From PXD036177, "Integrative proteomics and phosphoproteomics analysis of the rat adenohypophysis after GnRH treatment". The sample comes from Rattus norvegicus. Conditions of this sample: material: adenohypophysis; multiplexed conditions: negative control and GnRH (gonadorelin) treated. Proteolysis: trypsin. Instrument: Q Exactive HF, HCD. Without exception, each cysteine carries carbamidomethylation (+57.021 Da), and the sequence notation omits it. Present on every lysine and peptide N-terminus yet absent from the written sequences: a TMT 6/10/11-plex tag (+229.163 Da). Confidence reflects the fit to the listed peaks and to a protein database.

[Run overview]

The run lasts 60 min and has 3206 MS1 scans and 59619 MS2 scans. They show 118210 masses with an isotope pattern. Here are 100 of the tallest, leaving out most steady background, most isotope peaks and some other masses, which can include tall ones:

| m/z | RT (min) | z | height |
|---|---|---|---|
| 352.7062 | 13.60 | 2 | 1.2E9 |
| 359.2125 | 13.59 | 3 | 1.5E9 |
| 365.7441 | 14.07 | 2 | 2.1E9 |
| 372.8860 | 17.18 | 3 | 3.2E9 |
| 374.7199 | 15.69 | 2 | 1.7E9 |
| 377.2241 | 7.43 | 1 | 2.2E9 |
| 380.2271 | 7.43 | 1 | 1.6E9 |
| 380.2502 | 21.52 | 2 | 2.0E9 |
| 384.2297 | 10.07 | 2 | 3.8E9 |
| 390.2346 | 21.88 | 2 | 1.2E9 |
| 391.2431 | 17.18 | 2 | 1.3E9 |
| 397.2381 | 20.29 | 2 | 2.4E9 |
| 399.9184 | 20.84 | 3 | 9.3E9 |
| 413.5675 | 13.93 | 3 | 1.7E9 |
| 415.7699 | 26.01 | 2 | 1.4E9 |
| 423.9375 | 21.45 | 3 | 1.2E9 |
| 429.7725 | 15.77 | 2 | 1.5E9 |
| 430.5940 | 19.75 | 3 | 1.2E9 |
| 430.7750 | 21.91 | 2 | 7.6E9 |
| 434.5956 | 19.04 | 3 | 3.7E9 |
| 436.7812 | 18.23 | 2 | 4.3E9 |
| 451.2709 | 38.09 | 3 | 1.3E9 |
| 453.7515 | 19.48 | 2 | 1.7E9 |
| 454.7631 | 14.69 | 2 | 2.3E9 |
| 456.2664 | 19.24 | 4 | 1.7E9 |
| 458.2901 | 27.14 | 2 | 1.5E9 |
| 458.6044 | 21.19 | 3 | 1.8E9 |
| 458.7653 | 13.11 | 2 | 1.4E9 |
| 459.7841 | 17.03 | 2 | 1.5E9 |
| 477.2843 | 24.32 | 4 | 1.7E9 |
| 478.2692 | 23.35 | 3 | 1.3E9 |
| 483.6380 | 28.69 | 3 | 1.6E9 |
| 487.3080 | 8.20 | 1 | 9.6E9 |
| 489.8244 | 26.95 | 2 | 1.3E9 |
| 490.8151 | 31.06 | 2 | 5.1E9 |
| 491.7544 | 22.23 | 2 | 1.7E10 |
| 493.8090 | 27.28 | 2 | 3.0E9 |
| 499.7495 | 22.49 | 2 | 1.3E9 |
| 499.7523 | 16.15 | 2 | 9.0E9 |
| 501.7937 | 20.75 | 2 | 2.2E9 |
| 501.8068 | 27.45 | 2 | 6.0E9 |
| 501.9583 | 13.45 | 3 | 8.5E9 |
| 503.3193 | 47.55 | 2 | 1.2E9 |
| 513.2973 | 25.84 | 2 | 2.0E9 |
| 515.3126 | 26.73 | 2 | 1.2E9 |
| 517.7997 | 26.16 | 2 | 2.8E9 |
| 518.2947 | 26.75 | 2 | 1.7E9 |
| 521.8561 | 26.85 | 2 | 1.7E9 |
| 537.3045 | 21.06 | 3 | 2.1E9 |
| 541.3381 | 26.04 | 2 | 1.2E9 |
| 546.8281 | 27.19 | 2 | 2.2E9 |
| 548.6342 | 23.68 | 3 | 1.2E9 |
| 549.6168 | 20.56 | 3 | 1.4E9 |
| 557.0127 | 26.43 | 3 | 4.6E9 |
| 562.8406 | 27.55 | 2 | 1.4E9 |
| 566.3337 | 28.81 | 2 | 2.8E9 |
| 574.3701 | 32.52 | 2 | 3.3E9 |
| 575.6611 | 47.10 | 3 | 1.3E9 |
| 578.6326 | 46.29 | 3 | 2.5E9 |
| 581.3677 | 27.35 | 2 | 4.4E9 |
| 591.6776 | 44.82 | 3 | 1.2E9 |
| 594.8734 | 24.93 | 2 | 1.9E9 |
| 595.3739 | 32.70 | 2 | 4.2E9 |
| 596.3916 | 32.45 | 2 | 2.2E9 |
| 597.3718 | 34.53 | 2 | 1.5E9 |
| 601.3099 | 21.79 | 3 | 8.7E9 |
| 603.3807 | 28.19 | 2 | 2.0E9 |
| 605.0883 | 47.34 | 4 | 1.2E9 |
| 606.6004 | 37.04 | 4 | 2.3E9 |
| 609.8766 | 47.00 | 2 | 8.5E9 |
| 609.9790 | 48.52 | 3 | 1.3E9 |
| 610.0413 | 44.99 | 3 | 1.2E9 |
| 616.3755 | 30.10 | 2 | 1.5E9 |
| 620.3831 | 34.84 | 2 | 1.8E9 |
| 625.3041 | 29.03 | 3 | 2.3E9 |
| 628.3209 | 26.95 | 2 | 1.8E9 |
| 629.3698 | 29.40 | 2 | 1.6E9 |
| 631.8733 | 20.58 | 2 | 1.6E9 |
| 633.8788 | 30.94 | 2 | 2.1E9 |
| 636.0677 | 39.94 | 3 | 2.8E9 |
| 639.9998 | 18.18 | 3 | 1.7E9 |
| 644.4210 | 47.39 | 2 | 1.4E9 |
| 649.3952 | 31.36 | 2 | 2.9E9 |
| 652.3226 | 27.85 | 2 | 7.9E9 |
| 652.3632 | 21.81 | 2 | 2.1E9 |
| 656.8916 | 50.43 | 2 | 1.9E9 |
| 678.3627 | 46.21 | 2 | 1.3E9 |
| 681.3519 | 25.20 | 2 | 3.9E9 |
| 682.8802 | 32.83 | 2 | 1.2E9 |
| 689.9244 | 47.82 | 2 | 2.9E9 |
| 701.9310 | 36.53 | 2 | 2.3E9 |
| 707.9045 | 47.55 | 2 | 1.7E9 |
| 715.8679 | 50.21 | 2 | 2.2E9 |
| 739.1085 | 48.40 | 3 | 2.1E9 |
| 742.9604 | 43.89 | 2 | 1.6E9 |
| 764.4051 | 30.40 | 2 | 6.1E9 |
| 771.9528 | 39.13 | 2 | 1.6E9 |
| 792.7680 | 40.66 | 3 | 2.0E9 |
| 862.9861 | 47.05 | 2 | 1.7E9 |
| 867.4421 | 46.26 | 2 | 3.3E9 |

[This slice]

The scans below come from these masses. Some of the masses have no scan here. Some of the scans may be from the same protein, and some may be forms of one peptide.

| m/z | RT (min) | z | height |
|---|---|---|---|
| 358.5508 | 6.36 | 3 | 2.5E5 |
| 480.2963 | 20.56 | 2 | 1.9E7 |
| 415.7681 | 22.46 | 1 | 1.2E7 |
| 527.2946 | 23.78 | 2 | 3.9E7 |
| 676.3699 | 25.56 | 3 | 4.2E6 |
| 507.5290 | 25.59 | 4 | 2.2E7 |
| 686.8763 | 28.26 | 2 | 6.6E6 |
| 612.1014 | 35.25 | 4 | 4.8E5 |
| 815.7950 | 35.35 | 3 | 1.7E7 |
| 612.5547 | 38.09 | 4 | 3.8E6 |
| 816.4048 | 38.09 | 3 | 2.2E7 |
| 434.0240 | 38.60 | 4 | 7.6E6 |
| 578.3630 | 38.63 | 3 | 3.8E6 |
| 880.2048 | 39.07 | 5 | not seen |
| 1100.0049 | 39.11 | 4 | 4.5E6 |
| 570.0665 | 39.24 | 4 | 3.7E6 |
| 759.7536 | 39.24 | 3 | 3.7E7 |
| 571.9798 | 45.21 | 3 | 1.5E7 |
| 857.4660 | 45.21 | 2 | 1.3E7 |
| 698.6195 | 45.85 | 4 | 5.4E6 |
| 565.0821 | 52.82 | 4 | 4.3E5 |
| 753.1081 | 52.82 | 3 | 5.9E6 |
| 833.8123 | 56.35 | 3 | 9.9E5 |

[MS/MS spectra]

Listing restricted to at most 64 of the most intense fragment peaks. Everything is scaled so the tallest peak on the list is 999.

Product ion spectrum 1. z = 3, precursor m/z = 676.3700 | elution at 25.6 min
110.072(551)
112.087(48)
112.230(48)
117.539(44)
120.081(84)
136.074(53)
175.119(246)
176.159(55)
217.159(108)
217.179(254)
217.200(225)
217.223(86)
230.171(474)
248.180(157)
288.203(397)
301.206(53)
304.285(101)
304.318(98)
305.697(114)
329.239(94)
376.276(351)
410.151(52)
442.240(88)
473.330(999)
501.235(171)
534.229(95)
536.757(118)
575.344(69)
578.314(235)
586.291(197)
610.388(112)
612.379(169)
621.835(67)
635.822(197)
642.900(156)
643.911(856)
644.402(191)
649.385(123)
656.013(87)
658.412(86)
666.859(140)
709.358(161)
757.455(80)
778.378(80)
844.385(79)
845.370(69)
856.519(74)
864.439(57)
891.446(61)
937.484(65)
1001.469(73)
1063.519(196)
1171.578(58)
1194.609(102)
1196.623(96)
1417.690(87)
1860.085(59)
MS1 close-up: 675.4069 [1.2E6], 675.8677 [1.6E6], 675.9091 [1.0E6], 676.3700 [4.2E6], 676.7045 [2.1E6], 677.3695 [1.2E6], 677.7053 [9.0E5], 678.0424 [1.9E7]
Fragment matches: 376.276 y1 +K, 473.330 y2 +P, 610.388 y3 +H, 305.697 y3++, 757.455 y4 +F, 856.519 y5 +V, 1001.469 b6, 501.235 b6++, 536.757 b7++ +A, 1171.578 b8 +V, 586.291 b8++, 635.822 b9++ +V, 1417.690 b10 +F, 709.358 b10++, 110.072 imm H, 112.087 imm R-NH3, 120.081 imm F, 230.171 tag ion
Sequences that fit:
* RENPCDAVVFHPK (confidence 0.99)

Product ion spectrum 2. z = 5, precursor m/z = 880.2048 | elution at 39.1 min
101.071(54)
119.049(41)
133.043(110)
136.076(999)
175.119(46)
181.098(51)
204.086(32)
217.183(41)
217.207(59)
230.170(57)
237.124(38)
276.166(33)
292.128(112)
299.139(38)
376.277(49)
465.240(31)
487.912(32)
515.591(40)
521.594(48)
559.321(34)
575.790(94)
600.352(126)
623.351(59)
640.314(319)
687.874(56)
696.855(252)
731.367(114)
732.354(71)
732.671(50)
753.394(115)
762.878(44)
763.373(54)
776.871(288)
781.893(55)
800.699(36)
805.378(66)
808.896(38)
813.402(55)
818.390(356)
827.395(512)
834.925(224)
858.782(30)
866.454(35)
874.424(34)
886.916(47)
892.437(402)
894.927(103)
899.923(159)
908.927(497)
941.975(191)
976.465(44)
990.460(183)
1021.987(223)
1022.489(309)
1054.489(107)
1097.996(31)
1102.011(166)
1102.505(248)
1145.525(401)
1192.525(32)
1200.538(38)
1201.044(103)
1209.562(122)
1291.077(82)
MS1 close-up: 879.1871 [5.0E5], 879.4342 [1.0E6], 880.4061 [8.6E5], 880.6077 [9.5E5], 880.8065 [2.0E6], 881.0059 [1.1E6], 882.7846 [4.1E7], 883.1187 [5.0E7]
Fragment matches: 175.119 y1 +R, 276.166 y2 +T, 600.352 y5 +PQV, 559.321 y7++ +CK, 623.351 y8++ +Q, 687.874 y9++ +E, 753.394 y10++ +M, 834.925 y11++ +Y, 892.437 y12++ +D, 941.975 y13++ +V, 1021.987 y14++ +C, 1102.011 y15++ +C, 1145.525 y16++ +S, 1291.077 y18++ +YQ, 575.790 b5++, 640.314 b6++ +E, 696.855 b7++ +L, 776.871 b8++ +C, 827.395 b9++ +T, 908.927 b10++ +Y, 990.460 b11++ +Y, 1054.489 b12++ +Q, 1097.996 b13++ +S, 1200.538 y17-H2O++, 1201.044 y17-NH3++, 818.390 b9-H2O++, 899.923 b10-H2O++, 292.128 internal YQ, 101.071 imm Q, 133.043 imm C(cam), 136.076 imm Y, 230.170 tag ion, 1022.489 y14++ M+1, 1102.505 y15++ M+1
Sequences that fit:
* KCQCDELCTYYQSCCVDYMEQCKPQVTR (confidence 0.99)

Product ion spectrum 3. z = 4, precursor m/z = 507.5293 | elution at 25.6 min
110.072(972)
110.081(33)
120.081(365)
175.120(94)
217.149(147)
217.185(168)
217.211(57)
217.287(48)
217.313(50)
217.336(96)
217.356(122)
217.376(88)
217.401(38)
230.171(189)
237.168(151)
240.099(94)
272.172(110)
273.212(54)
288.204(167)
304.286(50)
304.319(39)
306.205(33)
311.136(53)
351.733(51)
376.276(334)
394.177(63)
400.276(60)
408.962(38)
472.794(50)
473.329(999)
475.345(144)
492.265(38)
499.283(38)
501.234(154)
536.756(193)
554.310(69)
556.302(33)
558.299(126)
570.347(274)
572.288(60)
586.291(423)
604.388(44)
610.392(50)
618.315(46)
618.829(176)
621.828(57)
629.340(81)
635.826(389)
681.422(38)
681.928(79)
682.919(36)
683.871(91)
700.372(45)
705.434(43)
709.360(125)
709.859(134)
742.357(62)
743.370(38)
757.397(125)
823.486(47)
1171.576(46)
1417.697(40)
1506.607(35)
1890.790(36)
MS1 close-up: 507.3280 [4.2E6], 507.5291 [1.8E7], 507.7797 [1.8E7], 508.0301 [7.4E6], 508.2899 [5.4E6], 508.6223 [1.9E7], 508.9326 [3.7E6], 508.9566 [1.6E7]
The same neutral mass as scan 1, at another charge and at about the same time. Shared peaks include that scan's b7++, b8, b8++, b9++, b10++, y1, y2 and y3.
Fragment matches: 376.276 y1 +K, 473.329 y2 +P, 237.168 y2++, 610.392 y3 +H, 501.234 b6++, 536.756 b7++ +A, 1171.576 b8 +V, 586.291 b8++, 635.826 b9++ +V, 709.360 b10++ +F, 110.072 imm H, 120.081 imm F, 230.171 tag ion, 709.859 b10++ M+1
Sequences that fit:
* RENPCDAVVFHPK (confidence 0.99)

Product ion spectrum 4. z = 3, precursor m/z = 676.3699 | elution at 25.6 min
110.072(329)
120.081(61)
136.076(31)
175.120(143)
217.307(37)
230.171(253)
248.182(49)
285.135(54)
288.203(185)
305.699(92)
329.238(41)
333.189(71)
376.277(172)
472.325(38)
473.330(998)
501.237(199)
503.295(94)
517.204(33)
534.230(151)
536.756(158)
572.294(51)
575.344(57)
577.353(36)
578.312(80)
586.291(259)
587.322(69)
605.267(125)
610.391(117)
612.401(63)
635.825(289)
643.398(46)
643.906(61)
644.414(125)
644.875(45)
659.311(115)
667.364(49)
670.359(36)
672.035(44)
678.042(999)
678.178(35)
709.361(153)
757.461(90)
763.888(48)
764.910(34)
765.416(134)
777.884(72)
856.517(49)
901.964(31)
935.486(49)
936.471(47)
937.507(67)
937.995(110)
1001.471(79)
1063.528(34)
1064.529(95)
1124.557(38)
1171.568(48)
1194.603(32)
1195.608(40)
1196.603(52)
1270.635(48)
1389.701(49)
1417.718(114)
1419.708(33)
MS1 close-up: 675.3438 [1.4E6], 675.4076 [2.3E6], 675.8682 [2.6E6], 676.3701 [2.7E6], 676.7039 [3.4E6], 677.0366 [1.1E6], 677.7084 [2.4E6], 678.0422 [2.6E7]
The same neutral mass as scan 3, in a different charge state and at about the same time. The peaks in common include scan 3's b7++, b8, b8++, b9++, b10++, y1, y2 and y3.
Fragment matches: 376.277 y1 +K, 473.330 y2 +P, 610.391 y3 +H, 305.699 y3++, 757.461 y4 +F, 856.517 y5 +V, 1001.471 b6, 501.237 b6++, 536.756 b7++ +A, 1171.568 b8 +V, 586.291 b8++, 1270.635 b9 +V, 635.825 b9++, 1417.718 b10 +F, 709.361 b10++, 777.884 b11++ +H, 670.359 prec-H2O+++, 285.135 internal FH, 110.072 imm H, 120.081 imm F, 230.171 tag ion
Sequences that fit:
* RENPCDAVVFHPK (confidence 0.99)

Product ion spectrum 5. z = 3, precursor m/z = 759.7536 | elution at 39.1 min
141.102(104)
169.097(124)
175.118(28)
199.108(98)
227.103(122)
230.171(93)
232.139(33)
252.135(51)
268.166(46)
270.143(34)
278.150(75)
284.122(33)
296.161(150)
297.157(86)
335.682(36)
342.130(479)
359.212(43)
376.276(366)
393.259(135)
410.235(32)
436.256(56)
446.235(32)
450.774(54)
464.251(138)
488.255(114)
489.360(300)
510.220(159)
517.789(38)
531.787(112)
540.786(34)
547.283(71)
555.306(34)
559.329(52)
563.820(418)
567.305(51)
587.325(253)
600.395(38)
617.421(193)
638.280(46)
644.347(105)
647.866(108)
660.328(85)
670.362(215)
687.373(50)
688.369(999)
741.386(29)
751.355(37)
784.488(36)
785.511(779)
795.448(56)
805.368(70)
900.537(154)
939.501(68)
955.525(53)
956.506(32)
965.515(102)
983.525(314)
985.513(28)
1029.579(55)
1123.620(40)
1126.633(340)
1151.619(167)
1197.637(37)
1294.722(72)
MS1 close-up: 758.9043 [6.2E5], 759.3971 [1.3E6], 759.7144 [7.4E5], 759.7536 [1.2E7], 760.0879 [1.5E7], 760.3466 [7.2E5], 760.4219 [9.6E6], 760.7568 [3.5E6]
Fragment matches: 376.276 y1 +K, 489.360 y2 +L, 617.421 y3 +Q, 785.511 y5 +PA, 393.259 y5++, 900.537 y6 +D, 450.774 y6++, 1029.579 y7 +E, 1126.633 y8 +P, 563.820 y8++, 1294.722 y10 +PA, 647.866 y10++, 795.448 y13++ +PPT, 359.212 b1 +E, 488.255 b2 +E, 587.325 b3 +V, 688.369 b4 +T, 983.525 b7 +PPT, 1151.619 b9 +PA, 600.395 y3-NH3, 555.306 y8-NH3++, 670.362 b4-H2O, 965.515 b7-H2O, 559.329 a3, 955.525 a7, 1123.620 a9, 141.102 internal PA-CO, 169.097 internal PA, 199.108 internal TP, 227.103 internal PE, 252.135 internal TPA-H2O, 270.143 internal TPA, 278.150 internal TPP-H2O, 284.122 internal DPA, 296.161 internal TPP, 297.157 internal PAQ, 342.130 internal PED, 464.251 internal PPTPA, 510.220 internal PAPED, 638.280 internal PEDPAQ, 230.171 tag ion
Sequences that fit:
* EEVTPPTPAPEDPAQLK (confidence 0.99)

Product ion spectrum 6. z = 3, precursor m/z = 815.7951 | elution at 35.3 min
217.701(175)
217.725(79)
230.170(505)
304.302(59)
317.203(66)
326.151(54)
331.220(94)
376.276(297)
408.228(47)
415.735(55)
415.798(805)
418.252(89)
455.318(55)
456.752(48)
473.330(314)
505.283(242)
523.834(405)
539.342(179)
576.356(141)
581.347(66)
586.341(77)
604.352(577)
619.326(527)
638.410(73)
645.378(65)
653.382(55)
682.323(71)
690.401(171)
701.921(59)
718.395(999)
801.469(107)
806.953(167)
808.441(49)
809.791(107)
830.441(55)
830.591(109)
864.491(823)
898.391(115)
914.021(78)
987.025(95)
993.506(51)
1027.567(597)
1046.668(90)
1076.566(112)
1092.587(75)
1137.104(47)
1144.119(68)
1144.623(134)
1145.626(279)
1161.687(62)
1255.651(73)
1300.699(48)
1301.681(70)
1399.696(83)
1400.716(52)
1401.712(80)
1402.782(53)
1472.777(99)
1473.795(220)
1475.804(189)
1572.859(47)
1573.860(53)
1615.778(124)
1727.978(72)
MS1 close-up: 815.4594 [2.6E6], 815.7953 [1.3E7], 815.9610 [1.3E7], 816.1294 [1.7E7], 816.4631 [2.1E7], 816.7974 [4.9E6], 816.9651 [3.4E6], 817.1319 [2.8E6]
Fragment matches: 376.276 y1 +K, 473.330 y2 +P, 830.591 y3 +K, 415.798 y3++, 1046.668 y5 +TD, 523.834 y5++, 1161.687 y6 +D, 581.347 y6++, 645.378 y7++ +Q, 701.921 y8++ +L, 1727.978 y11 +PPM, 864.491 y11++, 914.021 y12++ +V, 317.203 b1 +S, 619.326 b4 +SSQ, 718.395 b5 +V, 1615.778 b13, 987.025 b14++ +K, 455.318 y2-H2O, 806.953 y10-H2O++, 690.401 a5, 809.791 prec-H2O+++, 326.151 internal PPM, 682.323 internal PPMLQD, 230.170 tag ion
Sequences that fit:
* SSSQVPPMLQDTDKPK (confidence 0.99)
Another precursor seems to contribute: TSSVPEYVYK, charge 2, m/z 815.96; its peaks: 418.252 b2, 505.283 b3, 539.342 y2, 604.352 b4, 638.410 y3, 801.469 y4, 830.441 b6, 993.506 b7, 1027.567 y6, 1300.699 y9

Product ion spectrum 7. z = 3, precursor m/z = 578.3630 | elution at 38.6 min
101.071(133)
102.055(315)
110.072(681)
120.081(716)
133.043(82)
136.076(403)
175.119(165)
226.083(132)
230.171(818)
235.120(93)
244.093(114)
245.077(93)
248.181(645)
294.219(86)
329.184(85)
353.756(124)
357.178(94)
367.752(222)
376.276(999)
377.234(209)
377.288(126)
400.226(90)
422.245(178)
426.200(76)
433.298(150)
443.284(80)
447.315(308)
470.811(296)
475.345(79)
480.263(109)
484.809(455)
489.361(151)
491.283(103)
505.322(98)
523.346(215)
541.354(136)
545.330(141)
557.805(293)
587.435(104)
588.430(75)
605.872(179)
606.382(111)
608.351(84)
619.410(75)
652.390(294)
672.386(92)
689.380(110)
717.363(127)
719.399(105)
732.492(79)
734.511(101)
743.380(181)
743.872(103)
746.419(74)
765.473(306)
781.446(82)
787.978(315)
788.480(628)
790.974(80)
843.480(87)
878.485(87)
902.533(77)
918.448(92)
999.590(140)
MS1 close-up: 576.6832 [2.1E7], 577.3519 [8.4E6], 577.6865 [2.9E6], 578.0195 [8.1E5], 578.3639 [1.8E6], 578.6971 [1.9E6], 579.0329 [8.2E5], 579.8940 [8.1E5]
Fragment matches: 376.276 y1 +K, 523.346 y2 +F, 652.390 y3 +E, 765.473 y4 +L, 902.533 y5 +H, 999.590 y6 +P, 587.435 b1 +K, 294.219 b1++, 367.752 b2++ +F, 484.809 b4++ +PH, 541.354 b5++ +L, 605.872 b6++ +E, 102.055 imm E, 110.072 imm H, 120.081 imm F, 230.171 tag ion
Sequences that fit:
* KFPHLEFK (confidence 0.99)

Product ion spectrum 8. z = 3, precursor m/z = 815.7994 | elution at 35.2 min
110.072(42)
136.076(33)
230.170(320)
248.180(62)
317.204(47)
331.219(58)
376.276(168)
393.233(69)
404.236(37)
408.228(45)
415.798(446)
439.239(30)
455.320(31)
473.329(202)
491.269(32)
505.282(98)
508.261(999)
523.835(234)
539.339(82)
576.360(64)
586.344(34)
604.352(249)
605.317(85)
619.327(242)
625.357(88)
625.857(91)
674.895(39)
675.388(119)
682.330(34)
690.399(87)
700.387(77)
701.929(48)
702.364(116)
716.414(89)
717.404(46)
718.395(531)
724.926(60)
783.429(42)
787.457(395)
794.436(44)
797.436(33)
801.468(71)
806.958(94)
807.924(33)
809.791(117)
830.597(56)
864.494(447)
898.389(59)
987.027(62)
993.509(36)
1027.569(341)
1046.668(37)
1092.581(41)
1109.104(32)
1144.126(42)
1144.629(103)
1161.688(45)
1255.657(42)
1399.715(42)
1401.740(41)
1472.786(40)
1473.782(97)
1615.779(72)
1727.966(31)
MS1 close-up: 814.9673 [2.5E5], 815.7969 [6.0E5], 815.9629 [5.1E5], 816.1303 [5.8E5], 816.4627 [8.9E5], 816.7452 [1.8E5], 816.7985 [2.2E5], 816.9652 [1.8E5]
The same precursor as scan 6 and at about the same time. Recurring here: scan 6's y3, y3++, y5, y5++, y6, y8++, y11 and y11++.
Fragment matches: 376.276 y1 +K, 473.329 y2 +P, 830.597 y3 +K, 415.798 y3++, 1046.668 y5 +TD, 523.835 y5++, 1161.688 y6 +D, 701.929 y8++ +LQ, 1727.966 y11 +PPM, 864.494 y11++, 317.204 b1 +S, 404.236 b2 +S, 491.269 b3 +S, 619.327 b4 +Q, 718.395 b5 +V, 1399.715 b11, 1615.779 b13 +TD, 987.027 b14++ +K, 455.320 y2-H2O, 806.958 y10-H2O++, 700.387 b5-H2O, 797.436 b6-H2O, 690.399 a5, 809.791 prec-H2O+++, 439.239 internal PPML, 230.170 tag ion
Sequences that fit:
* SSSQVPPMLQDTDKPK (confidence 0.90)
Another precursor seems to contribute: TSSVPEYVYK, charge 2, m/z 815.96; its peaks: 505.282 b3, 539.339 y2, 604.352 b4, 801.468 y4, 993.509 b7, 1027.569 y6, 1092.581 b8

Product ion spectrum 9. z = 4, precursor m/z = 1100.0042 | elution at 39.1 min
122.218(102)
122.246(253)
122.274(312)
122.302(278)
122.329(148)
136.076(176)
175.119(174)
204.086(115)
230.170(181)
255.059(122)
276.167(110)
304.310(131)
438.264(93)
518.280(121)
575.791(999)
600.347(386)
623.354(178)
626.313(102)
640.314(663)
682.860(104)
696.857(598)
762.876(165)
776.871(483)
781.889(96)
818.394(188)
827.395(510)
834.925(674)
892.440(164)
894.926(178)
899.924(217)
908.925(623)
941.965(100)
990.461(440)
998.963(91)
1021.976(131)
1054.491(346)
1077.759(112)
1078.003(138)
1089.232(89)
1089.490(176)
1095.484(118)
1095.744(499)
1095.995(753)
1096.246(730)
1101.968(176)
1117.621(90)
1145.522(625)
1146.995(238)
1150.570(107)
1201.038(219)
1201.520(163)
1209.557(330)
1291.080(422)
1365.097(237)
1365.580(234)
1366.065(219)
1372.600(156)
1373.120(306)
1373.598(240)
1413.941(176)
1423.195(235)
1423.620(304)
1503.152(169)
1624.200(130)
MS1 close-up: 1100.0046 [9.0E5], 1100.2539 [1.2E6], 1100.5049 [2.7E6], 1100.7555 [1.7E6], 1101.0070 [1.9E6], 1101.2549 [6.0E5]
Same neutral mass as scan 2, at another charge and at about the same time. Shared peaks include that scan's y5, y8++, y11++, y12++, y13++, y14++, y16++ and y18++.
Fragment matches: 175.119 y1 +R, 276.167 y2 +T, 600.347 y5 +PQV, 1117.621 y7 +CK, 623.354 y8++ +Q, 834.925 y11++ +YME, 892.440 y12++ +D, 941.965 y13++ +V, 1021.976 y14++ +C, 1145.522 y16++ +SC, 1209.557 y17++ +Q, 1291.080 y18++ +Y, 1372.600 y19++ +Y, 1503.152 y21++ +CT, 1624.200 y23++ +EL, 438.264 b3++ +KCQ, 518.280 b4++ +C, 1150.570 b5 +D, 575.791 b5++, 640.314 b6++ +E, 696.857 b7++ +L, 776.871 b8++ +C, 827.395 b9++ +T, 908.925 b10++ +Y, 990.461 b11++ +Y, 1054.491 b12++ +Q, 1365.097 b17++, 1201.038 y17-NH3++, 818.394 b9-H2O++, 899.924 b10-H2O++, 1089.490 b13-NH3++, 1095.744 prec-NH3++++, 136.076 imm Y, 230.170 tag ion, 1095.995 prec-NH3++++ M+1, 1096.246 prec-NH3++++ M+2
Sequences that fit:
* KCQCDELCTYYQSCCVDYMEQCKPQVTR (confidence 0.99)

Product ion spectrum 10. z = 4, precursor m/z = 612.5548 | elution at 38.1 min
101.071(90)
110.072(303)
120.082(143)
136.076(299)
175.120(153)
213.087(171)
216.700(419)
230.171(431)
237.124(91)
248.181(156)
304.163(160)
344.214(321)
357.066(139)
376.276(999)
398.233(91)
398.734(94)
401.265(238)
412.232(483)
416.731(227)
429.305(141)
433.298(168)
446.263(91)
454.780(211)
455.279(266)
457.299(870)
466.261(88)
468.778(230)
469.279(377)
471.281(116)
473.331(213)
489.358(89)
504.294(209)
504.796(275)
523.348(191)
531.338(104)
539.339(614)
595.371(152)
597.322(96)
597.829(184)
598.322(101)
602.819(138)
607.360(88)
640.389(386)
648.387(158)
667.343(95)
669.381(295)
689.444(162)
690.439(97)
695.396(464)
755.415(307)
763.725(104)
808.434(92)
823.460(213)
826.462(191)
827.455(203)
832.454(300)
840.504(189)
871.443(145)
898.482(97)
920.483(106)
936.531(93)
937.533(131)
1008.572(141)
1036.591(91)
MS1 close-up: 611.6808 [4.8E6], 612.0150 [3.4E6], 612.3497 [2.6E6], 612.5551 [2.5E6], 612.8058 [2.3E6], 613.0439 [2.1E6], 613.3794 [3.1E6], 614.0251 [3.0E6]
Fragment matches: 376.276 y1 +K, 523.348 y2 +F, 695.396 y4 +GD, 832.454 y5 +H, 416.731 y5++, 466.261 y6++ +V, 602.819 y8++ +CL, 667.343 y9++ +E, 344.214 b1 +N, 457.299 b2 +L, 669.381 b4 +PD, 871.443 b6 +SD, 429.305 a2, 110.072 imm H, 120.082 imm F, 230.171 tag ion
Sequences that fit:
* NLPDSDNEECLVHGDFK (confidence 0.99)

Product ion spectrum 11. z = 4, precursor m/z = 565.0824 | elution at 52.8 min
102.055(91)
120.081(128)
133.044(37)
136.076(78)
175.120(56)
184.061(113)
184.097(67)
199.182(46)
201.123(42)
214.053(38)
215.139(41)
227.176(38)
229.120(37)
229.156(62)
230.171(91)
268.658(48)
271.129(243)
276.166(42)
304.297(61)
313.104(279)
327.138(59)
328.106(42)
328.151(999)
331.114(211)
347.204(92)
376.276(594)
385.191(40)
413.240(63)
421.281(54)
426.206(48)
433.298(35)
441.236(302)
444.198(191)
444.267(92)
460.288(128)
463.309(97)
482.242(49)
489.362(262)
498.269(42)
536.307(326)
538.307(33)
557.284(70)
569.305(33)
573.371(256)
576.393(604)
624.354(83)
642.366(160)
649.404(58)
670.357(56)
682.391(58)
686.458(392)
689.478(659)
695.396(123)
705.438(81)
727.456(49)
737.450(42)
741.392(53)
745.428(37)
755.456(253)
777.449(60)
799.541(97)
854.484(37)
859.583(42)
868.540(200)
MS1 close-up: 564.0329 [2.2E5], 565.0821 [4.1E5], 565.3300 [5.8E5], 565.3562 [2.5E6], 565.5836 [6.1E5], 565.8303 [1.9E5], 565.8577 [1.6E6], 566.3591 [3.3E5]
Fragment matches: 376.276 y1 +K, 536.307 y2 +C, 268.658 y2++, 777.449 y5 +GAI, 695.396 y11++, 444.267 b2 +DV, 642.366 b4 +PT, 755.456 b5 +I, 868.540 b6 +L, 624.354 b4-H2O, 737.450 b5-H2O, 727.456 a5, 421.281 internal ILPP, 120.081 imm F, 133.044 imm C(cam), 230.171 tag ion
Sequences that fit:
* DVPTILPPGFTIGAICK (confidence 0.90)

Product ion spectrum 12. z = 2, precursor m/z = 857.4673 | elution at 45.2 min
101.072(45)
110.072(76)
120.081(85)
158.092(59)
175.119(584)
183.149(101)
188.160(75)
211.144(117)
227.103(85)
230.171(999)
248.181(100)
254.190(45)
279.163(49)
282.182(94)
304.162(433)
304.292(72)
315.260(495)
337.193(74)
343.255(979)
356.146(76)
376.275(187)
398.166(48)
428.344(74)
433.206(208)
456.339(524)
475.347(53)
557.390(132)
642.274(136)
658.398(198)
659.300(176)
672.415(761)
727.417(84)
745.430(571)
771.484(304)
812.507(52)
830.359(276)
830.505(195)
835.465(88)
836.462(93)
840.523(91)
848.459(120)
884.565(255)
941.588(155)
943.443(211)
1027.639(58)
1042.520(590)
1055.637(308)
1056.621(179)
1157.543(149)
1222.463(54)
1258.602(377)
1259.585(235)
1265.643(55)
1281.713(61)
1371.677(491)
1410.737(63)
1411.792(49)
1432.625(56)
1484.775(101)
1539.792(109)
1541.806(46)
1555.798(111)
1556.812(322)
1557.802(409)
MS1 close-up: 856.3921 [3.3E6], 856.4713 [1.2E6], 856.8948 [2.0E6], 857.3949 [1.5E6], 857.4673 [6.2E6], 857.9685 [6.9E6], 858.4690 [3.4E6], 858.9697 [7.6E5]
Fragment matches: 175.119 y1 +R, 304.162 y2 +E, 433.206 y3 +E, 659.300 y5 +PE, 830.359 y7 +GN, 943.443 y8 +I, 1042.520 y9 +V, 1157.543 y10 +D, 1258.602 y11 +T, 1371.677 y12 +I, 343.255 b1 +I, 456.339 b2 +I, 557.390 b3 +T, 672.415 b4 +D, 771.484 b5 +V, 884.565 b6 +I, 941.588 b7 +G, 1055.637 b8 +N, 1281.713 b10 +PE, 158.092 y1-NH3, 642.274 y5-NH3, 315.260 a1, 428.344 a2, 1027.639 a8, 848.459 prec-H2O++, 227.103 internal PE, 356.146 internal PEE, 398.166 internal GNPE, 230.171 tag ion
Sequences that fit:
* IITDVIGNPEEER (confidence 0.99)

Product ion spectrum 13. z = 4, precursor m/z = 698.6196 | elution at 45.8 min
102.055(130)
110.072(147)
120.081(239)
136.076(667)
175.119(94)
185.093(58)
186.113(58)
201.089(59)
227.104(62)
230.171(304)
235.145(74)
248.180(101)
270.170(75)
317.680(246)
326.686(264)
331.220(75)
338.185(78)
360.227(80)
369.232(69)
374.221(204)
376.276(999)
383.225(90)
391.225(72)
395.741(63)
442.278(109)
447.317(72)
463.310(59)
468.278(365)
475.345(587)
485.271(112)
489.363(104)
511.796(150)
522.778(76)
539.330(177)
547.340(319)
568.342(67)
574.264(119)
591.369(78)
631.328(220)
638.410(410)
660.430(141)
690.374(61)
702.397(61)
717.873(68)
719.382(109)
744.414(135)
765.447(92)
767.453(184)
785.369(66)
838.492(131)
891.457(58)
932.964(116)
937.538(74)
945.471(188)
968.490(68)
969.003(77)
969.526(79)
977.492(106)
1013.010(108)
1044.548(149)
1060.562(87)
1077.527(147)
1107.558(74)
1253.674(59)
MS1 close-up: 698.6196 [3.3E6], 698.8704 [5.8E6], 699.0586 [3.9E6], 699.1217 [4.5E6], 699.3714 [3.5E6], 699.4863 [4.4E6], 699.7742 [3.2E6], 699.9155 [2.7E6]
Fragment matches: 376.276 y1 +K, 475.345 y2 +V, 638.410 y3 +Y, 767.453 y4 +E, 838.492 y5 +A, 1253.674 y10, 331.220 b1 +T, 468.278 b2 +H, 326.686 b4++ +PS, 765.447 b5 +I, 383.225 b5++, 969.526 b7 +FG, 485.271 b7++, 891.457 b15++, 977.492 b17++ +TA, 1013.010 b18++ +A, 1077.527 b19++ +E, 317.680 b4-H2O++, 374.221 b5-H2O++, 932.964 b16-H2O++, 968.490 b17-H2O++, 185.093 internal PS, 201.089 internal AE, 102.055 imm E, 110.072 imm H, 120.081 imm F, 136.076 imm Y, 230.171 tag ion
Sequences that fit:
* THPSIFGIFDGHGGETAAEYVK (confidence 0.99)
Another precursor seems to contribute: SGDAAIVDM(ox)VPGKPM(ox)CVESFSDYPPLGR, charge 5, m/z 697.95; its peaks: 175.119 y1, 442.278 y4, 539.330 y5, 631.328 b5, 702.397 y6, 744.414 b6

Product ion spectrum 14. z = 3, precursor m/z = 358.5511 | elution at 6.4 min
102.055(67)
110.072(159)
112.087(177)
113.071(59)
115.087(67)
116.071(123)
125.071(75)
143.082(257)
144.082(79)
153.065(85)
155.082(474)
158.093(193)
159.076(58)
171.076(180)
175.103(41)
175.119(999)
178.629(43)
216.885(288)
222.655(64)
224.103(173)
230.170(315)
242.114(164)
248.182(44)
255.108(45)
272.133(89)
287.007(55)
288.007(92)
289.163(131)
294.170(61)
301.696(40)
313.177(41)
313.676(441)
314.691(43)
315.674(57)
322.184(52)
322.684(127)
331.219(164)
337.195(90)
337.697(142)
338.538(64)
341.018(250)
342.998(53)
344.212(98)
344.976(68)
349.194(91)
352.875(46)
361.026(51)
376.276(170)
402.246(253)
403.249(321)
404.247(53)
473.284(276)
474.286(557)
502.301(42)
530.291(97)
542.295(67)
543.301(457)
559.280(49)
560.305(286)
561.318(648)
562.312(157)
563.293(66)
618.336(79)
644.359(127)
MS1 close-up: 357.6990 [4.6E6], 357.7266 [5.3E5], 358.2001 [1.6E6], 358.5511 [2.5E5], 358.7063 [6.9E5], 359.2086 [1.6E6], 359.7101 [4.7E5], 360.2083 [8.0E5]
Fragment matches: 175.119 y1 +R, 289.163 y2 +N, 402.246 y3 +I, 315.674 y5++ +PM, 331.219 b1 +T, 158.093 y1-NH3, 272.133 y2-NH3, 352.875 prec-NH3+++, 112.087 imm R-NH3, 230.170 tag ion
Sequences that fit:
* TLPMINR (confidence 0.98)

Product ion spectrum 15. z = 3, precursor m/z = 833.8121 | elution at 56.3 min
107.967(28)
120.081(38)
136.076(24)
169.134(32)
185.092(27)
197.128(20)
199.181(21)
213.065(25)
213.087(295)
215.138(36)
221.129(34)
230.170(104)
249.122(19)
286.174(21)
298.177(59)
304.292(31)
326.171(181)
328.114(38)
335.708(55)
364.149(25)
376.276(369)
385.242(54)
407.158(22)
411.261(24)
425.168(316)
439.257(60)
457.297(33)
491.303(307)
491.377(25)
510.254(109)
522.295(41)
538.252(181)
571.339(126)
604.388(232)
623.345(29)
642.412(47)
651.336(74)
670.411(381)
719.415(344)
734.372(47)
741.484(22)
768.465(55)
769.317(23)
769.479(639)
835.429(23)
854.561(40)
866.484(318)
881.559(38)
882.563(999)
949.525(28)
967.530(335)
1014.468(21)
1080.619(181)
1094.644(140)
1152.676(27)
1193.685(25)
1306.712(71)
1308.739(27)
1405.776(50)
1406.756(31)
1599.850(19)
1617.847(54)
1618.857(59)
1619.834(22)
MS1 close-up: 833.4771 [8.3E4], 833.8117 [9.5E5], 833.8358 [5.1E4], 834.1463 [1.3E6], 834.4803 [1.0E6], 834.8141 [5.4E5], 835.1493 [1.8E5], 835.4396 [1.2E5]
Fragment matches: 376.276 y1 +K, 491.303 y2 +D, 604.388 y3 +L, 719.415 y4 +D, 866.484 y5 +F, 967.530 y6 +T, 1080.619 y7 +L, 1193.685 y8 +I, 1308.739 y9 +D, 1405.776 y10 +P, 1617.847 y12 +PD, 457.297 b2 +NL, 571.339 b3 +N, 670.411 b4 +V, 769.479 b5 +V, 882.563 b6 +I, 1094.644 b8 +PD, 1306.712 b10 +PD, 949.525 y6-H2O, 1599.850 y12-H2O, 642.412 a4, 741.484 a5, 185.092 internal PD-CO, 197.128 internal LT-H2O, 213.087 internal PD, 215.138 internal LT, 221.129 internal TF-CO, 249.122 internal TF, 326.171 internal IPD, 328.114 internal DPD, 364.149 internal TFD, 425.168 internal PDPD, 439.257 internal PDIL, 538.252 internal PDPDI, 651.336 internal PDPDIL, 120.081 imm F, 230.170 tag ion, 1618.857 y12 M+1
Sequences that fit:
* NLNVVIPDPDILTFDLDK (confidence 0.99)

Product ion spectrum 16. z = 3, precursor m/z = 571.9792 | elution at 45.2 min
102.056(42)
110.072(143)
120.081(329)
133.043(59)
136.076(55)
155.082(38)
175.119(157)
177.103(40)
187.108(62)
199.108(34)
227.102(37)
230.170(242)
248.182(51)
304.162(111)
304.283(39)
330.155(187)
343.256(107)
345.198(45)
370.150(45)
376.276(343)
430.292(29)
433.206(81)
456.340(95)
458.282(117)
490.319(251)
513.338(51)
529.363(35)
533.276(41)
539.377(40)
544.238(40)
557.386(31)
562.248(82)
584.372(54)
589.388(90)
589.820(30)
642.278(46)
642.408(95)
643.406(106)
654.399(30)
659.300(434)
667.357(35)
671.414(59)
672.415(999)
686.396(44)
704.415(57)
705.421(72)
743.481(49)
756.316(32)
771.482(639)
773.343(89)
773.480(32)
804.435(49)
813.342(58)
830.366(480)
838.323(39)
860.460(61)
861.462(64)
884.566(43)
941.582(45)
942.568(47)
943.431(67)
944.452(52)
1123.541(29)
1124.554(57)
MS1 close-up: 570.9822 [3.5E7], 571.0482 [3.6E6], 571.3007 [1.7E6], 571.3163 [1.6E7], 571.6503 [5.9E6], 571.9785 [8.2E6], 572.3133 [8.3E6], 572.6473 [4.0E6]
Same neutral mass as scan 12, in a different charge state and at about the same time. Recurring here: that scan's b5, b6, b7, y1, y2, y3, y5 and y7.
Fragment matches: 175.119 y1 +R, 304.162 y2 +E, 433.206 y3 +E, 562.248 y4 +E, 659.300 y5 +P, 330.155 y5++, 773.343 y6 +N, 830.366 y7 +G, 343.256 b1 +I, 456.340 b2 +I, 557.386 b3 +T, 672.415 b4 +D, 771.482 b5 +V, 884.566 b6 +I, 941.582 b7 +G, 544.238 y4-H2O, 642.278 y5-NH3, 756.316 y6-NH3, 813.342 y7-NH3, 539.377 b3-H2O, 654.399 b4-H2O, 199.108 internal PE-CO, 227.102 internal PE, 102.056 imm E, 230.170 tag ion
Sequences that fit:
* IITDVIGNPEEER (confidence 0.99)

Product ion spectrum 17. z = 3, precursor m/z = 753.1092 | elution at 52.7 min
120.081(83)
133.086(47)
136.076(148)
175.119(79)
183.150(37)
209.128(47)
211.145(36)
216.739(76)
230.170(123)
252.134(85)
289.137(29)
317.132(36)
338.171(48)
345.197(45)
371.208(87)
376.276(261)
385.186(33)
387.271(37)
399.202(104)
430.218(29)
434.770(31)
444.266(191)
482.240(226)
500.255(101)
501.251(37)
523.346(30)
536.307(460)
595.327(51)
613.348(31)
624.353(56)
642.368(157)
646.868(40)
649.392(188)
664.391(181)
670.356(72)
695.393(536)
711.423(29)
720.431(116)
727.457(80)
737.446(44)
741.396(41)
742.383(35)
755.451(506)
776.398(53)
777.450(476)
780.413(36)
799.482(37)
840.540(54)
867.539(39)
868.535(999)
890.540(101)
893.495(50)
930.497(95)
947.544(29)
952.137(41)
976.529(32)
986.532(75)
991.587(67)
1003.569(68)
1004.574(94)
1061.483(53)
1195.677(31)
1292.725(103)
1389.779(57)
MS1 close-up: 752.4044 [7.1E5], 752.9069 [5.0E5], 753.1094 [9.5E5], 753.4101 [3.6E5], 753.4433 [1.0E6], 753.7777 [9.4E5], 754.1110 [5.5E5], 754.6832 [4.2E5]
Same neutral mass as scan 11, at another charge and at about the same time. Recurring here: scan 11's b2, b4, b5, b6, y1, y2, y5 and y11++.
Fragment matches: 376.276 y1 +K, 536.307 y2 +C, 649.392 y3 +I, 720.431 y4 +A, 777.450 y5 +G, 890.540 y6 +I, 991.587 y7 +T, 1195.677 y9 +GF, 1292.725 y10 +P, 646.868 y10++, 1389.779 y11 +P, 695.393 y11++, 345.197 b1 +D, 444.266 b2 +V, 642.368 b4 +PT, 755.451 b5 +I, 868.535 b6 +L, 624.353 b4-H2O, 737.446 b5-H2O, 727.457 a5, 840.540 a6, 183.150 internal LP-CO, 211.145 internal LP, 252.134 internal PPG, 399.202 internal PPGF, 120.081 imm F, 230.170 tag ion
Sequences that fit:
* DVPTILPPGFTIGAICK (confidence 0.99)

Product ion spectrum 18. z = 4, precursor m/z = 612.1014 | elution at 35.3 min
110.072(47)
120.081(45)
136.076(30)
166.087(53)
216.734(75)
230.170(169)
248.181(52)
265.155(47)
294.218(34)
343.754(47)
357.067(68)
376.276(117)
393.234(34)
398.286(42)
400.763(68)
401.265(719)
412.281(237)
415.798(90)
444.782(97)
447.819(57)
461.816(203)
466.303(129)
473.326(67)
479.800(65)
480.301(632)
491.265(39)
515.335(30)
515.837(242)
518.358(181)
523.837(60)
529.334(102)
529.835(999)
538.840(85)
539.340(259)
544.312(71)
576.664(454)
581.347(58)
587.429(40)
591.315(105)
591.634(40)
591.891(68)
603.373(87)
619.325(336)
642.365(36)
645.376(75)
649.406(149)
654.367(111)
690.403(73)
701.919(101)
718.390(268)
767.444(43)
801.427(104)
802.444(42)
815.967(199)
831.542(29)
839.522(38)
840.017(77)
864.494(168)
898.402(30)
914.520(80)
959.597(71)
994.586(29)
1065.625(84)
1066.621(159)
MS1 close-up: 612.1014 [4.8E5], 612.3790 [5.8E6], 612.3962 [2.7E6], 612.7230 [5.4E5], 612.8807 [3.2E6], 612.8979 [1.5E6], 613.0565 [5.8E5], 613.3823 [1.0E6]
The same neutral mass as scan 8, at another charge and at about the same time. The peaks in common include that scan's b4, b5, y1, y2, y3++, y5++, y8++ and y11++.
Fragment matches: 376.276 y1 +K, 473.326 y2 +P, 415.798 y3++ +K, 523.837 y5++ +TD, 581.347 y6++ +D, 645.376 y7++ +Q, 701.919 y8++ +L, 767.444 y9++ +M, 815.967 y10++ +P, 544.312 y10+++, 864.494 y11++ +P, 576.664 y11+++, 491.265 b3 +SSS, 619.325 b4 +Q, 718.390 b5 +V, 690.403 a5, 230.170 tag ion
Sequences that fit:
* SSSQVPPMLQDTDKPK (confidence 0.90)

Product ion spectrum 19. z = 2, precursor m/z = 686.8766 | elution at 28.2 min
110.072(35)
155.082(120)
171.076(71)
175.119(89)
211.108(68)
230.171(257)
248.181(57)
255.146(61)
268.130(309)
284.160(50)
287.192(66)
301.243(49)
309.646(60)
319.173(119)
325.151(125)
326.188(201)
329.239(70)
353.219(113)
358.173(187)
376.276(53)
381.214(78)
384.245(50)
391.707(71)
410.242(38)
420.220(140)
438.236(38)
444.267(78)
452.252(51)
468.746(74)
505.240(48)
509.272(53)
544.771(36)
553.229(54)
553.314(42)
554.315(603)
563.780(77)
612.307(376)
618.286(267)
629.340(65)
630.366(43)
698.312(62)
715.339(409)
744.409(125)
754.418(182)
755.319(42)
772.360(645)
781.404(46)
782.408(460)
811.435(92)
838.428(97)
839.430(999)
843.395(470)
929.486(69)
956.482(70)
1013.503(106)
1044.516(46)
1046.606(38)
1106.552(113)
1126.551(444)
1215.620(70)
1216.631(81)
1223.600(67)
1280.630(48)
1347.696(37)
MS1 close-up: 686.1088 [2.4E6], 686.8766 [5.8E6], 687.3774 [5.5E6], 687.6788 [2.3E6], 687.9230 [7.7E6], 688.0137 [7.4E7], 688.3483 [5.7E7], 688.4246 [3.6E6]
Fragment matches: 175.119 y1 +R, 629.340 y5, 929.486 y8 +SVN, 1044.516 y9 +D, 329.239 b1 +V, 444.267 b2 +D, 630.366 b4 +SV, 744.409 b5 +N, 255.146 y2-NH3, 301.243 a1, 230.171 tag ion
Sequences that fit:
* VDSVNPPYPR (confidence 0.90)

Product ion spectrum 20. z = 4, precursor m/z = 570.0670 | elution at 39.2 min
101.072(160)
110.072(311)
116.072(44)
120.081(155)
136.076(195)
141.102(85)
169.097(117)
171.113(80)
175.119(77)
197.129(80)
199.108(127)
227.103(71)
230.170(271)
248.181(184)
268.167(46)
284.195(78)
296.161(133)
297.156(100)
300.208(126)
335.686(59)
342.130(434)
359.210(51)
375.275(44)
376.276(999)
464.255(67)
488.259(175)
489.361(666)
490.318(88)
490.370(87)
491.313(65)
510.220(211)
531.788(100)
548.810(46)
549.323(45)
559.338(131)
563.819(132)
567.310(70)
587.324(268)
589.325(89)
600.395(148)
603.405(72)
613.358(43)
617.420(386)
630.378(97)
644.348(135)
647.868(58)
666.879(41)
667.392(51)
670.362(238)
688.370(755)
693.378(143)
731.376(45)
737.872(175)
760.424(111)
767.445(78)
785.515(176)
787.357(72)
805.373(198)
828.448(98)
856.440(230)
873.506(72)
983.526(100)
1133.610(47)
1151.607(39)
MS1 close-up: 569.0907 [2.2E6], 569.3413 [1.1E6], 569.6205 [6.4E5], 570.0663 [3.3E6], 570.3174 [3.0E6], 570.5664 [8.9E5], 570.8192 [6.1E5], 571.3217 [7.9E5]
The same neutral mass as scan 5, at another charge and at about the same time. The peaks in common include that scan's b7, b9, y1, y2, y3, y5, y8++ and y10++.
Fragment matches: 376.276 y1 +K, 489.361 y2 +L, 617.420 y3 +Q, 785.515 y5 +PA, 563.819 y8++ +PED, 647.868 y10++ +PA, 359.210 b1 +E, 488.259 b2 +E, 587.324 b3 +V, 688.370 b4 +T, 983.526 b7 +PPT, 1151.607 b9 +PA, 600.395 y3-NH3, 670.362 b4-H2O, 1133.610 b9-H2O, 559.338 a3, 141.102 internal PA-CO, 169.097 internal PA, 171.113 internal TP-CO, 199.108 internal TP, 227.103 internal PE, 296.161 internal TPP, 297.156 internal PAQ, 342.130 internal PED, 464.255 internal PPTPA, 510.220 internal PAPED, 101.072 imm Q, 230.170 tag ion
Sequences that fit:
* EEVTPPTPAPEDPAQLK (confidence 0.99)

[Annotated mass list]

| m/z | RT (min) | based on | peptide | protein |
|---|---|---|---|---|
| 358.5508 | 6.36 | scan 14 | TLPMINR | Acad11 |
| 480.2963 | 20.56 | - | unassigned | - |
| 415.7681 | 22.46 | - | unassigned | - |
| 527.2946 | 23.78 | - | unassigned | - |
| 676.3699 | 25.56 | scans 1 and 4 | RENPCDAVVFHPK | Hmbs |
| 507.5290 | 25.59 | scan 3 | RENPCDAVVFHPK | Hmbs |
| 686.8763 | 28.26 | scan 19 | VDSVNPPYPR | Vtn |
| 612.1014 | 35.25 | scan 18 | SSSQVPPMLQDTDKPK | Mtdh |
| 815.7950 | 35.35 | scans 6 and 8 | SSSQVPPMLQDTDKPK | Mtdh |
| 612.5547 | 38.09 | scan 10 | NLPDSDNEECLVHGDFK | Acad11 |
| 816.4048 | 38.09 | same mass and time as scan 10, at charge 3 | NLPDSDNEECLVHGDFK | Acad11 |
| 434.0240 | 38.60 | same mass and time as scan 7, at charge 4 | KFPHLEFK | Hmbs |
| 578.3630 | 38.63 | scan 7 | KFPHLEFK | Hmbs |
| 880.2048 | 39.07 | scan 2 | KCQCDELCTYYQSCCVDYMEQCKPQVTR | Vtn |
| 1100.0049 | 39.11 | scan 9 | KCQCDELCTYYQSCCVDYMEQCKPQVTR | Vtn |
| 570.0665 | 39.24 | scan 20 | EEVTPPTPAPEDPAQLK | Mtdh |
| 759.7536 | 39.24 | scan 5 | EEVTPPTPAPEDPAQLK | Mtdh |
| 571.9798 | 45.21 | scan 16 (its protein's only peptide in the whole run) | IITDVIGNPEEER | Smarcd2 (rests on one peptide) |
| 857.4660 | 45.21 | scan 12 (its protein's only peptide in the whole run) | IITDVIGNPEEER | Smarcd2 (rests on one peptide) |
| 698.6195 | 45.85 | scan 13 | THPSIFGIFDGHGGETAAEYVK | Ppm1l |
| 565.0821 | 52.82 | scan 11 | DVPTILPPGFTIGAICK | Hmbs |
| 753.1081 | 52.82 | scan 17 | DVPTILPPGFTIGAICK | Hmbs |
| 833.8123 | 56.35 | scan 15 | NLNVVIPDPDILTFDLDK | Ppm1l |

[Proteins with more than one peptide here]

- Scans 1, 3, 4, 7, 11 and 17: 3 peptides of Porphobilinogen deaminase (Hmbs, P19356). These scans cover residues 99-128 and 157-164 of its 361 residues.
- Scans 2, 9 and 19: 2 peptides of Aa1018 (Vtn, Q7TQ11). These scans cover residues 37-64 and 467-476 of its 490 residues.
- Scans 5, 6, 8, 18 and 20: 2 peptides of Protein LYRIC (Mtdh, Q9Z1W6). These scans cover residues 90-106 and 531-546 of its 581 residues.
- Scans 10 and 14: 2 peptides of Acyl-CoA dehydrogenase family member 11 (Acad11, B3DMA2). These scans cover residues 206-222 and 265-271 of its 779 residues.
- Scans 13 and 15: 2 peptides of Protein phosphatase 1L (Ppm1l, A6J5N2). These scans cover residues 119-140 and 274-291 of its 360 residues.